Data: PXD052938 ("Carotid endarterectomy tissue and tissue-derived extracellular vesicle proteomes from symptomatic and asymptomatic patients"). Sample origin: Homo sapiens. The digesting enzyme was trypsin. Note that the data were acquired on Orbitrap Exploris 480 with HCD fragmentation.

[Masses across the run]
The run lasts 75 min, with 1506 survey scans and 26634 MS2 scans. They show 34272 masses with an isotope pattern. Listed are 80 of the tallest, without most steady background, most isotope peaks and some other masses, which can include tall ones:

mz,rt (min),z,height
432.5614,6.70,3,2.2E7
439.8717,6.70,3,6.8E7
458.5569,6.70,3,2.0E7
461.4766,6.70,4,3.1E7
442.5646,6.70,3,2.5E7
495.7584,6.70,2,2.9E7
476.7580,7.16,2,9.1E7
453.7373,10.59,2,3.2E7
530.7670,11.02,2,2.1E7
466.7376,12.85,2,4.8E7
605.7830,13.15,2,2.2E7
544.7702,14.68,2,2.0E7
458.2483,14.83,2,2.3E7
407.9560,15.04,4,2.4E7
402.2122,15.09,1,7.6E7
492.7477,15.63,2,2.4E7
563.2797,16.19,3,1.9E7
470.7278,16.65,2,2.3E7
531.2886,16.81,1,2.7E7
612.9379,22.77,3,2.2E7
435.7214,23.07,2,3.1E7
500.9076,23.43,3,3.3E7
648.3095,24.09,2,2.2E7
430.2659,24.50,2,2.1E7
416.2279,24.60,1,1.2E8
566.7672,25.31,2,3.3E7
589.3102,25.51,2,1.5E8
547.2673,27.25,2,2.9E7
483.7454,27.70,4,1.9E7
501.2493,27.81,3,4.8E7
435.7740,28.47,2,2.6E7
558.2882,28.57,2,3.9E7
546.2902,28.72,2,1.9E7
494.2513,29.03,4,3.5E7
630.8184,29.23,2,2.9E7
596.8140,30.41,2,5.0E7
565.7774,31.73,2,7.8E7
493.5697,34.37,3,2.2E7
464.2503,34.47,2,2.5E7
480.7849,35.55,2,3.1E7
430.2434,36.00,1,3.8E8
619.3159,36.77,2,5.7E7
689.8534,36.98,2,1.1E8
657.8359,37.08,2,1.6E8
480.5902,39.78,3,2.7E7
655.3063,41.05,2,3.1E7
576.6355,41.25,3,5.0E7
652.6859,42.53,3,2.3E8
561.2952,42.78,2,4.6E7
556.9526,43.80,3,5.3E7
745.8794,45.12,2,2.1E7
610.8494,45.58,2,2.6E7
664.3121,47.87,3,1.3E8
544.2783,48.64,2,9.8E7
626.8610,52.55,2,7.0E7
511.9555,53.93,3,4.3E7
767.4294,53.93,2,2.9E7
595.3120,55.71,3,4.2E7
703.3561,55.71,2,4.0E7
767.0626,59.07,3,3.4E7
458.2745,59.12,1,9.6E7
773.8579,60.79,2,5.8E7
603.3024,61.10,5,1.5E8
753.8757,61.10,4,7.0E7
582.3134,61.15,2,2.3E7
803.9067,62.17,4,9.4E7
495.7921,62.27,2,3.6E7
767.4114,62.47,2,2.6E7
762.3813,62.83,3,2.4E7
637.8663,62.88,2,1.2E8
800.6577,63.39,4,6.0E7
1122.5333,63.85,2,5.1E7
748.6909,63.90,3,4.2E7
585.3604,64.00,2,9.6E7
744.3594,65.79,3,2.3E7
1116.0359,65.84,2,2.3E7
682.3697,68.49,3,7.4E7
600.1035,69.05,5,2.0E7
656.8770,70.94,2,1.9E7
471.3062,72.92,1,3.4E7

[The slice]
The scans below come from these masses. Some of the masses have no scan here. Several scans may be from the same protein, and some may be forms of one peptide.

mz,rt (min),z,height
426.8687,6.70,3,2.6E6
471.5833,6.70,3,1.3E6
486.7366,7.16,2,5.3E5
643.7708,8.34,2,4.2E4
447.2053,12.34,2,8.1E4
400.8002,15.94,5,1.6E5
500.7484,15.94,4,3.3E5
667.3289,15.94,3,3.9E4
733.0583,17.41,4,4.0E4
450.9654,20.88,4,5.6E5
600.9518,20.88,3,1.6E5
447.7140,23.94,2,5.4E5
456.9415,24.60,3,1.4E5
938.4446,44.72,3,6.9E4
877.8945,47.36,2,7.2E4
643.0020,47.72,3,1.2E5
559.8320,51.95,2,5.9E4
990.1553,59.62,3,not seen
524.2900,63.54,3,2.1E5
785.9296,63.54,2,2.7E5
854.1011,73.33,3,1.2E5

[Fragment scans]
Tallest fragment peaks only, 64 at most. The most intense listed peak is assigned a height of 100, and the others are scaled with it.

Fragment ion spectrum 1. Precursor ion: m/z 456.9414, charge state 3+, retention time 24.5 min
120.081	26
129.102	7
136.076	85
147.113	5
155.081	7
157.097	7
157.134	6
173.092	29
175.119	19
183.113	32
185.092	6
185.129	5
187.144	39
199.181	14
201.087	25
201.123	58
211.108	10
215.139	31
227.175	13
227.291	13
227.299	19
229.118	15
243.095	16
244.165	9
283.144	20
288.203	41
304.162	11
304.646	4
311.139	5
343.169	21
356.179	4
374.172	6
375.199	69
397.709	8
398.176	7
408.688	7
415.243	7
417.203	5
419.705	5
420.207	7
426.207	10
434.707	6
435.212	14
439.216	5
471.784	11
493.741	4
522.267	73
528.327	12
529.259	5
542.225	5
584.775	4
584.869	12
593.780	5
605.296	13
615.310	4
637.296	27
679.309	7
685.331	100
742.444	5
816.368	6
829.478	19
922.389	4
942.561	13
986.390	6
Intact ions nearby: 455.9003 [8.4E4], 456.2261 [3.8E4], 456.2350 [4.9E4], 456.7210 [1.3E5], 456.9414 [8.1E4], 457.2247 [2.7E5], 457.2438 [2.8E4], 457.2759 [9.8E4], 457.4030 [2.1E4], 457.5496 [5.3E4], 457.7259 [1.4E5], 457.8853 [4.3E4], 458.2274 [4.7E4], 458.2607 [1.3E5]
Suggested sequence: AEILLSSSKPVPK
How sure: 90%
Protein: Nexilin (NEXN, Q0ZGT2)
What each peak is:
129.10	y1-H2O
147.11	y1
173.09	a2
201.09	b2
244.17	y2
415.24	y8++
471.78	y9++
528.33	y10++
584.87	y11++
742.44	y7
829.48	y8
942.56	y9

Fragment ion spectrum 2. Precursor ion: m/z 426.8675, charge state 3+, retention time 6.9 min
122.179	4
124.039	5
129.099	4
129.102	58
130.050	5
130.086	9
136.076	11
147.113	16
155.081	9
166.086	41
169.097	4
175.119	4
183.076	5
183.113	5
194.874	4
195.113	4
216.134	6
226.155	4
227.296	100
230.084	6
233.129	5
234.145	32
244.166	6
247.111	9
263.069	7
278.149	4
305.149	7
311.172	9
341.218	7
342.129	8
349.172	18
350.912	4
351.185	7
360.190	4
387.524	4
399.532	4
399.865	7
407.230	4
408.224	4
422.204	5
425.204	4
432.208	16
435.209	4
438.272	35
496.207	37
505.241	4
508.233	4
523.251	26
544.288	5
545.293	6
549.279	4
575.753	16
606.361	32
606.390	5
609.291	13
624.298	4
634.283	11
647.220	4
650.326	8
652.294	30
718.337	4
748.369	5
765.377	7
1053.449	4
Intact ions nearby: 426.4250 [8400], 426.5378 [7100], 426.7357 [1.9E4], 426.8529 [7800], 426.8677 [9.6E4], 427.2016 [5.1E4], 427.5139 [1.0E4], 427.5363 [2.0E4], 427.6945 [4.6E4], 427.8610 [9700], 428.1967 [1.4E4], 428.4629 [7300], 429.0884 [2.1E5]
Suggested sequence: EAKPDELM[Oxidation]DSK
How sure: 90%
What each peak is:
129.10	y1-H2O
130.09	y1-NH3
147.11	y1
166.09	y3-H2O++
183.08	b2-H2O
216.13	y2-H2O
234.15	y2
305.15	y5++
311.17	b3-H2O
342.13	int PDE
349.17	y3
408.22	b4-H2O
432.21	y4-CH4SO
496.21	y4
523.25	b5-H2O
545.29	y5-CH4SO
609.29	y5
652.29	b6-H2O
765.38	b7-H2O

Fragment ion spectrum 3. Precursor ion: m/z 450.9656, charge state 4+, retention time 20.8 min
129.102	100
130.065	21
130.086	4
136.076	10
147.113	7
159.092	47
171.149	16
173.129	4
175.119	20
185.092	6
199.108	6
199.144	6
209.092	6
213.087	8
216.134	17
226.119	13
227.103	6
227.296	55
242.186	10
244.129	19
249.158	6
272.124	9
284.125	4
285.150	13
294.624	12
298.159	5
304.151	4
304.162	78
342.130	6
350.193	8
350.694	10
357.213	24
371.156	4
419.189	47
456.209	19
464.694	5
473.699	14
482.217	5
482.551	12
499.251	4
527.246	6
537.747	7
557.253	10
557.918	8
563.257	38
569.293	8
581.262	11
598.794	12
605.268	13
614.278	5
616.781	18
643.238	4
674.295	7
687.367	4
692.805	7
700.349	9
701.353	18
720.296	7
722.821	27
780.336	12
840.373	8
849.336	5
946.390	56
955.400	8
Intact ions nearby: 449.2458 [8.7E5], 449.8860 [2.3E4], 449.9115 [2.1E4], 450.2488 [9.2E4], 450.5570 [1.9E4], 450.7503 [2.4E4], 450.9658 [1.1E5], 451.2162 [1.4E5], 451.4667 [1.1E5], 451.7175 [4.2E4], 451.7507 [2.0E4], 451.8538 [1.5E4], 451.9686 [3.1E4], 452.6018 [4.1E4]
Suggested sequence: IKDPDASKPEDWDER
How sure: 99%
Protein: Calreticulin (CALR, P27797)
What each peak is:
159.09	W immonium
175.12	y1
185.09	int DP-CO
199.11	int PE-CO
209.09	int PE-H2O
213.09	int DP
216.13	int SK
227.10	int PE
242.19	b2
244.13	int KD
284.13	int PDA
285.15	b5++
294.62	y4-NH3++
304.16	y2
342.13	int PED
357.21	b3
371.16	int PDAS
419.19	y3
456.21	int KDPD
464.69	y7-H2O++
473.70	y7++
482.22	y12+++
499.25	int PDASK
537.75	y8++
563.26	y14+++
569.29	b5
581.26	y9++
598.79	b11++
605.27	y4
616.78	y10++
643.24	int PEDWD
674.30	y11++
720.30	y5
722.82	y12++
780.34	y13++
849.34	y6
946.39	y7

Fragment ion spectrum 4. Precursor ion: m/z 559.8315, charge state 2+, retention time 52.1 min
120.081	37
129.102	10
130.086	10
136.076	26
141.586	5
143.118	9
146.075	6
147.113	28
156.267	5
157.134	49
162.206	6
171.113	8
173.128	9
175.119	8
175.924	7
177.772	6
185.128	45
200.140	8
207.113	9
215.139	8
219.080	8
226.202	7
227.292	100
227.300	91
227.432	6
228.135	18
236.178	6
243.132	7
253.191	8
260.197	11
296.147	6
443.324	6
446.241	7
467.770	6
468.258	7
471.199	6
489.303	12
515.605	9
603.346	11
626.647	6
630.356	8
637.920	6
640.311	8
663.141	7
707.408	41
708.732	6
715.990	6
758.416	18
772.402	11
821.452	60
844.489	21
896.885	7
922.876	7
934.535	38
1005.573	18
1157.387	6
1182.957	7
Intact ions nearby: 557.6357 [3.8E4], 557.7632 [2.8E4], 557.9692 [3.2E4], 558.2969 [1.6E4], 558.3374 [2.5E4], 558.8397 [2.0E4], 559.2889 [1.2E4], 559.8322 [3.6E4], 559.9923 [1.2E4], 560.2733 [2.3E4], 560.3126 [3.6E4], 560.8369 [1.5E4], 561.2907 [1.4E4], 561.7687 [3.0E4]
Suggested sequence: LALNFATQIK
How sure: 99%
Protein: Protein diaphanous homolog 2 (DIAPH2, O60879)
What each peak is:
120.08	F immonium
129.10	y1-H2O
130.09	y1-NH3
147.11	y1
157.13	a2
185.13	b2
260.20	y2
446.24	int ALNF
467.77	y8++
489.30	y4
630.36	b6
707.41	y6
821.45	y7
934.54	y8
1005.57	y9

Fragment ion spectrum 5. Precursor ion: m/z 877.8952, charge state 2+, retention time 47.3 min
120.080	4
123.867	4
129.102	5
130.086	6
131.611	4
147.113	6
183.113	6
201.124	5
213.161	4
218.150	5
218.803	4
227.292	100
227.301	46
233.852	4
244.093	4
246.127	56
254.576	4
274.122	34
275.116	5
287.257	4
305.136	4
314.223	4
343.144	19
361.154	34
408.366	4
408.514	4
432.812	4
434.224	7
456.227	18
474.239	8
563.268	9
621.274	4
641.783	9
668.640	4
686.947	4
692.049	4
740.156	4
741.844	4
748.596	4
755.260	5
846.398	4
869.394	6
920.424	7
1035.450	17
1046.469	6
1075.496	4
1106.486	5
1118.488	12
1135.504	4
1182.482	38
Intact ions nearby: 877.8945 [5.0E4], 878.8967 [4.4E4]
Suggested sequence: C[Carbamidomethyl]LSLVM[Oxidation]DDEIESEAK
How sure: 99%
Protein: Nexilin (NEXN, Q0ZGT2)
What each peak is:
129.10	y1-H2O
130.09	y1-NH3
147.11	y1
201.12	y2-NH3
213.16	int LV
218.15	y2
246.13	a2
274.12	b2
343.14	b3-H2O
361.15	b3
434.22	y4
456.23	b4-H2O
474.24	b4
563.27	y5
920.42	y8
1035.45	y9
1118.49	y10-CH4SO
1182.48	y10

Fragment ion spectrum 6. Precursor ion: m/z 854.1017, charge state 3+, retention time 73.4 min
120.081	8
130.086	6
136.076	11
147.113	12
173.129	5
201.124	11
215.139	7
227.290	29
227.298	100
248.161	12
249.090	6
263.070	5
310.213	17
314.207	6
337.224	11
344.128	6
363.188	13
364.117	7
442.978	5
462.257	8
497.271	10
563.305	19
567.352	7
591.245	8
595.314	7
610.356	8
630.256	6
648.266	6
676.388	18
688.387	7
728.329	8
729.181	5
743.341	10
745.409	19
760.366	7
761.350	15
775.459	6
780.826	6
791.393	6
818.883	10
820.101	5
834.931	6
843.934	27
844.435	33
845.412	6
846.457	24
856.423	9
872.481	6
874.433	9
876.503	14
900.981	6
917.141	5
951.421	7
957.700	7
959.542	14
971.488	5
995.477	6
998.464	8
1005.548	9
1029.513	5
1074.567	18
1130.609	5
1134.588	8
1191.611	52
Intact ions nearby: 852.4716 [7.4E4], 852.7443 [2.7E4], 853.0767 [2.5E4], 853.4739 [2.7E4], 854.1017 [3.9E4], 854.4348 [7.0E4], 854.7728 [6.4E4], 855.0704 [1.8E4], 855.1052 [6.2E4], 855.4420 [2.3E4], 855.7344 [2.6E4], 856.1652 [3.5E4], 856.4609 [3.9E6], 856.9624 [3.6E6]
Suggested sequence: LTLVC[Carbamidomethyl]ESAPGPITM[Oxidation]DLTGDLEALK
How sure: 90%
Protein: Rho GDP-dissociation inhibitor 2 (ARHGDIB, P52566)
What each peak is:
130.09	y1-NH3
147.11	y1
215.14	b2
310.21	b3-H2O
314.21	y3-NH3
364.12	int TM[Oxidation]D
688.39	y6
745.41	y7
834.93	y16-H2O++
843.93	y16++
844.44	y16++ isotope
846.46	y8
856.42	b8-H2O
874.43	b8
959.54	y9
971.49	b9
1074.57	y10

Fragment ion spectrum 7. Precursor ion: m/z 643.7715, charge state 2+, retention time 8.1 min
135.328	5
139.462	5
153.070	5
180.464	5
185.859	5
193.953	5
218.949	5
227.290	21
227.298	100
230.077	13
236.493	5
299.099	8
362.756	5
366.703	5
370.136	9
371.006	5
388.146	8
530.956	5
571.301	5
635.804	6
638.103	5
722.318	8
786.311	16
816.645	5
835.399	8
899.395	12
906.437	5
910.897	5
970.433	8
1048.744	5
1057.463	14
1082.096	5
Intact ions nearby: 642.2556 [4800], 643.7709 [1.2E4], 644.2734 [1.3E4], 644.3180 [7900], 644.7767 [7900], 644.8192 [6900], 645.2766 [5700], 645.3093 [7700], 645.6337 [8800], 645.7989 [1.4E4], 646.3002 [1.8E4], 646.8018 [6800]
Suggested sequence: NDSAIM[Oxidation]SM[Oxidation]ETR
How sure: 90%
Protein: Isoform 2 of Synaptopodin-2 (SYNPO2, Q9UMS6-2)
What each peak is:
230.08	b2
299.10	b3-H2O
370.14	b4-H2O
388.15	b4
722.32	y6-CH4SO
786.31	y6
835.40	y7-CH4SO
899.40	y7
906.44	y8-CH4SO
970.43	y8
1057.46	y9

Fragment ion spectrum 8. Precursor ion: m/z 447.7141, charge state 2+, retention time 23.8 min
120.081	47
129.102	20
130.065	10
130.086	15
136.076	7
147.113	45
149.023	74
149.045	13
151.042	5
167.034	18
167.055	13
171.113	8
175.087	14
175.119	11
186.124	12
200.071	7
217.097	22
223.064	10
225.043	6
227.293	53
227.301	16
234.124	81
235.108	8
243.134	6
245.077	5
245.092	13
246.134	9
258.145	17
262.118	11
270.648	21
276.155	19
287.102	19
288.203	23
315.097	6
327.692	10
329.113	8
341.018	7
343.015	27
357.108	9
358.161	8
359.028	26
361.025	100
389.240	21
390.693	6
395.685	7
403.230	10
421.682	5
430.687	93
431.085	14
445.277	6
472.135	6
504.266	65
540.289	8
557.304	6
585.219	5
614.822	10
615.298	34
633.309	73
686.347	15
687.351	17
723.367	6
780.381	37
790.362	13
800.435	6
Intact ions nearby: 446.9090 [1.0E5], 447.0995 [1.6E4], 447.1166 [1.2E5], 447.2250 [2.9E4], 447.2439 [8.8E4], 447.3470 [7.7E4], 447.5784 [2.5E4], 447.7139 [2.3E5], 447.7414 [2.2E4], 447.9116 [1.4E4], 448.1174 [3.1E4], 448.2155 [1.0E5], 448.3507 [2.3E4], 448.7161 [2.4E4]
Suggested sequence: NFEDLEK
How sure: 99%
Protein: Nexilin (NEXN, Q0ZGT2)
What each peak is:
120.08	F immonium
129.10	y1-H2O
130.09	y1-NH3
147.11	y1
234.12	a2
245.09	b2-NH3
258.15	y2-H2O
262.12	b2
276.16	y2
358.16	int EDL
389.24	y3
390.69	y6++
504.27	y4
615.30	y5-H2O
633.31	y5
780.38	y6
Probable co-eluting peptide: RTLEGELHDLR (3+, m/z 446.91): y1 175.12, y2 288.20, y3 403.23, y4 540.29, b5 557.30, b6 686.35

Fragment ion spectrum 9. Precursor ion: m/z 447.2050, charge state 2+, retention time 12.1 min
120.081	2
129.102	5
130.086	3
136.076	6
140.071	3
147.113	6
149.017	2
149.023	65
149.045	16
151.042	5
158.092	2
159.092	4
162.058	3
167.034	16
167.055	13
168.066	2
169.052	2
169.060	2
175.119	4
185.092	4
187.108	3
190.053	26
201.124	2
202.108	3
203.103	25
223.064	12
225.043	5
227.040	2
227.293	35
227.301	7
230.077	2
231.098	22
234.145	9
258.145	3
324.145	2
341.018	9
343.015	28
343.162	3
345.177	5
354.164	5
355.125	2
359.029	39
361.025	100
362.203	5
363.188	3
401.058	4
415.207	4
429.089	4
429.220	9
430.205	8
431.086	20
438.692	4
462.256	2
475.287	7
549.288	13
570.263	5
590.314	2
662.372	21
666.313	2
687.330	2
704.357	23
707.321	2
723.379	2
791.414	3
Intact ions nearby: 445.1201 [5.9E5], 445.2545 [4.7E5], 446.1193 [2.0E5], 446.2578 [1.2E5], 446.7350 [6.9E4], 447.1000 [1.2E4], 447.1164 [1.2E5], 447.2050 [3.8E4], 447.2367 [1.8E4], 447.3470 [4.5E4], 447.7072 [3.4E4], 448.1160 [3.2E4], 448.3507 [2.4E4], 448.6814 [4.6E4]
Suggested sequence: [Acetyl]-M[Oxidation]NDISQK
How sure: 90%
Protein: Nexilin (NEXN, Q0ZGT2)
What each peak is:
129.10	y1-H2O
130.09	y1-NH3
147.11	y1
162.06	a1
190.05	b1
258.15	y2-NH3
345.18	y3-NH3
355.13	b3-CH4SO
362.20	y3
415.21	p-CH4SO++
438.69	p-NH3++
475.29	y4
590.31	y5
687.33	y6-NH3
704.36	y6
Probable co-eluting peptide: TEISVESK (2+, m/z 446.74): b2 231.10, y2 234.15, y3 363.19, y4 462.26, y5 549.29, y6 662.37, y7 791.41

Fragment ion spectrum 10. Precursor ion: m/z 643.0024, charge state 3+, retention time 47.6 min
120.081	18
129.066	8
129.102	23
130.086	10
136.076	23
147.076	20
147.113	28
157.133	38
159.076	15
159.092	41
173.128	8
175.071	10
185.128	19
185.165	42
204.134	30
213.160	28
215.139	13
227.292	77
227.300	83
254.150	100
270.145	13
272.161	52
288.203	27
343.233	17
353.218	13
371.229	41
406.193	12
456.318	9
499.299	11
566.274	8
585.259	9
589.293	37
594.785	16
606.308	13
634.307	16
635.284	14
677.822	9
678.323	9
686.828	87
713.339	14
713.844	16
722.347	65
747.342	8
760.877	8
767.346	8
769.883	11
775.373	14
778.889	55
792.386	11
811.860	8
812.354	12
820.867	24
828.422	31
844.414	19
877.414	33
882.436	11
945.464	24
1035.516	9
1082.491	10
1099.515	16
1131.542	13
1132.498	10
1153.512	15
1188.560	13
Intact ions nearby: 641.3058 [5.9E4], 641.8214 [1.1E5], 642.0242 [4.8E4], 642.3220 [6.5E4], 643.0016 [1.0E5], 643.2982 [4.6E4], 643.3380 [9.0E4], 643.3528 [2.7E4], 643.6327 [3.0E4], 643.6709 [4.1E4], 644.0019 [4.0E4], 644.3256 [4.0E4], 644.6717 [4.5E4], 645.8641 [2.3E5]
Suggested sequence: GTIVLASPGWTTHSISDGK
How sure: 99%
Protein: Prostaglandin reductase 1 (PTGR1, Q14914)
What each peak is:
129.10	y1-H2O
130.09	y1-NH3
147.11	y1
157.13	int LA-CO
159.08	b2
159.09	W immonium
185.13	int LA
185.17	int IV-CO
204.13	y2
213.16	int IV
215.14	int TI
254.15	b3-H2O
272.16	b3
343.23	a4
353.22	b4-H2O
371.23	b4
406.19	y4
566.27	y10++
594.79	y11++
606.31	y6
634.31	y12-H2O++
677.82	y13-H2O++
678.32	y13-H2O++ isotope
686.83	y13++
713.34	y14-H2O++
713.84	y14-H2O++ isotope
722.35	y14++
769.88	y15-H2O++
778.89	y15++
828.42	y16++
844.41	y8
945.46	y9
1131.54	y10
1188.56	y11
Probable co-eluting peptide: SSLEELHGDANWGEDLR (3+, m/z 643.30): b2 175.07, y2 288.20, y5 589.29, y6 775.37, y10 1132.50, b11 1153.51

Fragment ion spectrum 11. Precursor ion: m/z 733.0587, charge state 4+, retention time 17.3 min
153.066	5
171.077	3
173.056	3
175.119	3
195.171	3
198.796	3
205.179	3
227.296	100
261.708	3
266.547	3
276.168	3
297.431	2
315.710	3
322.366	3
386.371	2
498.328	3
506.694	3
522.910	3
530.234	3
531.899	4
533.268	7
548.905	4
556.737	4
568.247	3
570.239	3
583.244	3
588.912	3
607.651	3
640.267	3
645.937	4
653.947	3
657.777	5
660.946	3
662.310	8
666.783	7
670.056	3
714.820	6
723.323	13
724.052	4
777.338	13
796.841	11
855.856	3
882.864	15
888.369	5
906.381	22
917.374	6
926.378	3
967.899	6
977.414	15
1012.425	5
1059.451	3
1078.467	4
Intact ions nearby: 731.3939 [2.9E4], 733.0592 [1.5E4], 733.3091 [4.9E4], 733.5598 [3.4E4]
Suggested sequence: KREEEEEEEGSIM[Oxidation]N[Deamidated]GSTAEDEEQTR
How sure: 95%
Protein: Nexilin (NEXN, Q0ZGT2)
What each peak is:
173.06	int N[Deamidated]G
175.12	y1
276.17	y2
530.23	b8++
533.27	y4
588.91	b15+++
657.78	b11-H2O++
662.31	y5
666.78	b11++
723.32	b12++
777.34	y6
796.84	b13++
882.86	b15++
888.37	y7-H2O
906.38	y7
917.37	b16-H2O++
926.38	b16++
967.90	b17-H2O++
977.41	y8
1012.43	b18++
1059.45	b8
1078.47	y9

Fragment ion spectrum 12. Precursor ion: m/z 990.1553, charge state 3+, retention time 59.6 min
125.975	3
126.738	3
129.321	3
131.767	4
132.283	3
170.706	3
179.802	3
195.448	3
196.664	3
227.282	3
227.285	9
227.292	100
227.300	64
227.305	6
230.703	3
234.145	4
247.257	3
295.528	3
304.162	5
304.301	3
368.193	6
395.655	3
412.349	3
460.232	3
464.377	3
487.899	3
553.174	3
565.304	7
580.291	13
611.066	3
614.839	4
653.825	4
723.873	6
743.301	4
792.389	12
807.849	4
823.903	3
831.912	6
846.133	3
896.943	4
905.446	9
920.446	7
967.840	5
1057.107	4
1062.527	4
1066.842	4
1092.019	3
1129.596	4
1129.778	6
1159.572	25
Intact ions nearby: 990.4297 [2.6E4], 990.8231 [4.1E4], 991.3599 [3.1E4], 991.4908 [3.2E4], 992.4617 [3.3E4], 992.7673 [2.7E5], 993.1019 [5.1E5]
Suggested sequence: PLIQHPIDSQVAM[Oxidation]SEFPAAQPLYDER
How sure: 90%
Protein: Protein diaphanous homolog 2 (DIAPH2, O60879)
What each peak is:
304.16	y2
368.19	int PAAQ
565.30	b10++
580.29	y10++
614.84	b11++
653.83	y11++
723.87	b13++
792.39	y6
831.91	b15++
905.45	b16++
920.45	y7
1062.53	y9
1129.60	b10
1159.57	y10

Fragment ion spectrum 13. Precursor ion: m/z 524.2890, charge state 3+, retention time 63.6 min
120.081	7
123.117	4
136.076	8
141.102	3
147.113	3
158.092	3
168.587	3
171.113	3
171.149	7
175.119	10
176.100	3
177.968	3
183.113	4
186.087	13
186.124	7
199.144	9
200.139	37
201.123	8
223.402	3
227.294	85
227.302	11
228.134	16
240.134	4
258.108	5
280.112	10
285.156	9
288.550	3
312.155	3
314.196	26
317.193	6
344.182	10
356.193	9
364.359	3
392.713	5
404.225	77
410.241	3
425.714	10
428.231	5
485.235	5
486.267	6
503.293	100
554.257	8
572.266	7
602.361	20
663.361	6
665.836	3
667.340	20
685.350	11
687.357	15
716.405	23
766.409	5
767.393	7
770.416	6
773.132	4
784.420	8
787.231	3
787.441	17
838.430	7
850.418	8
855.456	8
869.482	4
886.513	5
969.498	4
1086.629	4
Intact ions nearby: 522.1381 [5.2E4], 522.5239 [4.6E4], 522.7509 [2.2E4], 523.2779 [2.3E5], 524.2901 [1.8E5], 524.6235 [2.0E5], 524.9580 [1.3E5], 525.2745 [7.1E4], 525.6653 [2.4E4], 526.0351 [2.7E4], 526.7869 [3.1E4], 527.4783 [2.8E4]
Suggested sequence: NIQESIVANVVSAAR
How sure: 99%
Protein: Isoform 2 of Synaptopodin-2 (SYNPO2, Q9UMS6-2)
What each peak is:
158.09	y1-NH3
171.11	int VA
171.15	int VV-CO
175.12	y1
183.11	int SI-H2O
186.09	int AN
199.14	int VV
200.14	a2
201.12	int SI
228.13	b2
258.11	int QE
285.16	int VAN
317.19	y3
356.19	b3
404.23	y4
485.24	b4
486.27	y5-NH3
503.29	y5
554.26	b5-H2O
572.27	b5
602.36	y6
663.36	y13-H2O++
667.34	b6-H2O
685.35	b6
716.41	y7
766.41	b7-H2O
767.39	b7-NH3
770.42	y8-NH3
784.42	b7
787.44	y8
838.43	b8-NH3
855.46	b8
869.48	y9-NH3
886.51	y9
969.50	b9
1086.63	y11

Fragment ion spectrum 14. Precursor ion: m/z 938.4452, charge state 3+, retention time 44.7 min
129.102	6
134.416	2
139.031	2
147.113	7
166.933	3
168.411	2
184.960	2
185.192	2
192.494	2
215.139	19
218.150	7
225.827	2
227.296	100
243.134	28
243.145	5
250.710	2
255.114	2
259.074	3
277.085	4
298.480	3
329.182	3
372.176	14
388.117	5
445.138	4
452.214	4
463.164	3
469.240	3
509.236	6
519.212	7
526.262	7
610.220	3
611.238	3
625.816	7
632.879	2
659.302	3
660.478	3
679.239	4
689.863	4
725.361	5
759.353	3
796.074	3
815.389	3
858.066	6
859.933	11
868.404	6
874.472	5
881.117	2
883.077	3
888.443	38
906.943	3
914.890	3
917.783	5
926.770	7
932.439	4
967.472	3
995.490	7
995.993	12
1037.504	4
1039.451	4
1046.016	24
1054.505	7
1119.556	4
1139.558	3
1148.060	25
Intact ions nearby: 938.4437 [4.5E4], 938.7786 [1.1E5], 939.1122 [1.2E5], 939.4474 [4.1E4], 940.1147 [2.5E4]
Suggested sequence: LEEM[Oxidation]GFTDVGPENKPVSVQETYEAK
How sure: 99%
Protein: Septin-10 (SEPTIN10, Q9P0V9)
What each peak is:
129.10	y1-H2O
147.11	y1
215.14	a2
218.15	y2
243.13	b2
243.15	int NK
259.07	int EM[Oxidation]-H2O
277.09	int EM[Oxidation]
329.18	y3-H2O
372.18	b3
469.24	int PENK
519.21	b4
625.82	y11++
659.30	b6-CH4SO
689.86	y12++
859.93	y15++
868.40	y7
888.44	y16++
932.44	p-H2O+++
967.47	y8
995.49	y18++
995.99	y18++ isotope
1046.02	y19++
1054.51	y9
1119.56	y20++
1148.06	y21++

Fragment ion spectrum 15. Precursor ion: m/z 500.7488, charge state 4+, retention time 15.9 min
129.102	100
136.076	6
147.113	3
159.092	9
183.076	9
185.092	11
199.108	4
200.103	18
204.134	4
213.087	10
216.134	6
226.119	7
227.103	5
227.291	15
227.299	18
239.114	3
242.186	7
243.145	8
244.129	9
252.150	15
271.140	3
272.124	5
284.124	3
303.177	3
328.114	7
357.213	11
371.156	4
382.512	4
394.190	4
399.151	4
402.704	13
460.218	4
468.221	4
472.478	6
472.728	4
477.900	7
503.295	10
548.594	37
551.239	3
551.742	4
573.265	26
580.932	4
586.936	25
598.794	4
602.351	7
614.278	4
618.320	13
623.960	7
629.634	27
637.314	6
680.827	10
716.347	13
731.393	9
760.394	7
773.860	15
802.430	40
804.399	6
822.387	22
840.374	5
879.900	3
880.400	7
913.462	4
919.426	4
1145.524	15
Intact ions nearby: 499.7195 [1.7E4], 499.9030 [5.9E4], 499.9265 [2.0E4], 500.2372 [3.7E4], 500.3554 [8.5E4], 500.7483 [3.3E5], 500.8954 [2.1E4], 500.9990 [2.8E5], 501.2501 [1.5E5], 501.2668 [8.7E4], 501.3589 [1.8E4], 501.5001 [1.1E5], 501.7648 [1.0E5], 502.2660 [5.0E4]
Relative to scan 3, the neutral mass is about 199.13 Da heavier. Shared peaks include that scan's b2, b3 and b11++. Moved by the same mass: scan 3's y2 to 503.30 (y4 here), y3 to 618.32 (y5 here), y4 to 804.40 (y6 here), y5 to 919.43 (y7 here), y7 to 1145.52 (y9 here).
Suggested sequence: IKDPDASKPEDWDERAK
How sure: 99%
Protein: Calreticulin (CALR, P27797)
What each peak is:
129.10	y1-H2O
147.11	y1
159.09	W immonium
185.09	int DP-CO
199.11	int PE-CO
213.09	int DP
216.13	int SK
227.10	int PE
242.19	b2
243.15	y4-H2O++
244.13	int KD
252.15	y4++
284.12	int PDA
328.11	int DPD
357.21	b3
371.16	int PDAS
382.51	y9+++
394.19	y6-NH3++
399.15	int DPDA
402.70	y6++
460.22	y7++
472.48	y16++++
472.73	y16++++ isotope
477.90	y12+++
503.30	y4
548.59	y14+++
573.27	y9++
586.94	y15+++
598.79	b11++
618.32	y5
629.63	y16+++
637.31	y10++
680.83	y11++
716.35	y12++
773.86	y13++
804.40	y6
822.39	y14++
879.90	y15++
880.40	y15++ isotope
919.43	y7
1145.52	y9

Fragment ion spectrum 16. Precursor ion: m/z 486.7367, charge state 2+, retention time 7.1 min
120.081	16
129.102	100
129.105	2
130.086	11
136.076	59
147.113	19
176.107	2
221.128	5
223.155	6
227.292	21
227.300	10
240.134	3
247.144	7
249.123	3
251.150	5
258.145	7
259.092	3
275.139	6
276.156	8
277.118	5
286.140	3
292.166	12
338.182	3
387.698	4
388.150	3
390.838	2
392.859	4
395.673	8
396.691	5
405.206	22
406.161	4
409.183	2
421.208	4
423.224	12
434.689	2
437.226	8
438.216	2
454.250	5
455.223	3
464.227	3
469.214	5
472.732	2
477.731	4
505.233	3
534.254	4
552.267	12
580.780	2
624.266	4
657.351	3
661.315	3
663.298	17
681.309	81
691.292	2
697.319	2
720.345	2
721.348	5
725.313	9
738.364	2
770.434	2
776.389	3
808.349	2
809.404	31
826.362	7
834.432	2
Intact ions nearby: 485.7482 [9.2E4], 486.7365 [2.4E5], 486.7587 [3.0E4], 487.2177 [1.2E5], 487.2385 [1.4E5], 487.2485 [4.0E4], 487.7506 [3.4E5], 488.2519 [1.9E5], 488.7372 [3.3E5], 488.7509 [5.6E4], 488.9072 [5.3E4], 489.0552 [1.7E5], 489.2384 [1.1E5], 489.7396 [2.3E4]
Suggested sequence: YKEEFEK
How sure: 99%
Protein: LIM and SH3 domain protein 1 (LASP1, Q14847)
What each peak is:
120.08	F immonium
129.10	y1-H2O
130.09	y1-NH3
136.08	Y immonium
147.11	y1
249.12	int EF-CO
258.15	y2-H2O
259.09	int EE
275.14	b2-NH3
276.16	y2
277.12	int EF
292.17	b2
388.15	int EEF-H2O
396.69	y6-NH3++
405.21	y6++
406.16	int EEF
421.21	b3
423.22	y3
477.73	p-H2O++
534.25	y4-H2O
552.27	y4
663.30	y5-H2O
681.31	y5
697.32	b5
808.35	b6-H2O
809.40	y6
826.36	b6

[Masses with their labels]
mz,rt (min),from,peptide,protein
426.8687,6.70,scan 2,EAKPDELM[Oxidation]DSK,-
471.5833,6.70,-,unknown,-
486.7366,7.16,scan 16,YKEEFEK,LASP1
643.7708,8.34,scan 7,NDSAIM[Oxidation]SM[Oxidation]ETR,SYNPO2
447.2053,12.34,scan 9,[Acetyl]-M[Oxidation]NDISQK,NEXN
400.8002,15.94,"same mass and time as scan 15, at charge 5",IKDPDASKPEDWDERAK,CALR
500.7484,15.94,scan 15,IKDPDASKPEDWDERAK,CALR
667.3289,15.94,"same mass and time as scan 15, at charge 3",IKDPDASKPEDWDERAK,CALR
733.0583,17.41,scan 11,KREEEEEEEGSIM[Oxidation]N[Deamidated]GSTAEDEEQTR,NEXN
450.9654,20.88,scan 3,IKDPDASKPEDWDER,CALR
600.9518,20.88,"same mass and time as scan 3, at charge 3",IKDPDASKPEDWDER,CALR
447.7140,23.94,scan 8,NFEDLEK,NEXN
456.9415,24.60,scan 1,AEILLSSSKPVPK,NEXN
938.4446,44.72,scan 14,LEEM[Oxidation]GFTDVGPENKPVSVQETYEAK,SEPTIN10
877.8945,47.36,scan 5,C[Carbamidomethyl]LSLVM[Oxidation]DDEIESEAK,NEXN
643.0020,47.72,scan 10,GTIVLASPGWTTHSISDGK,PTGR1
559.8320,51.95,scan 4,LALNFATQIK,DIAPH2
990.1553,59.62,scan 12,PLIQHPIDSQVAM[Oxidation]SEFPAAQPLYDER,DIAPH2
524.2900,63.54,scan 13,NIQESIVANVVSAAR,SYNPO2
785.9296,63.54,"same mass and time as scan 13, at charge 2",NIQESIVANVVSAAR,SYNPO2
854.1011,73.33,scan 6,LTLVC[Carbamidomethyl]ESAPGPITM[Oxidation]DLTGDLEALK,ARHGDIB

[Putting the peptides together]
- Scans 1, 5, 8, 9 and 11: 5 peptides of Nexilin (NEXN, Q0ZGT2). These scans cover residues 1-20, 188-194, 224-238 and 554-578 of its 675 residues.
- Scans 3 and 15: 2 peptides of Calreticulin (CALR, P27797). These scans cover residues 208-224 of its 417 residues.
- Scans 4 and 12: 2 peptides of Protein diaphanous homolog 2 (DIAPH2, O60879). These scans cover residues 72-97 and 674-683 of its 1101 residues.
- Scans 7 and 13: 2 peptides of Isoform 2 of Synaptopodin-2 (SYNPO2, Q9UMS6-2). These scans cover residues 1151-1165 and 1228-1238 of its 1261 residues.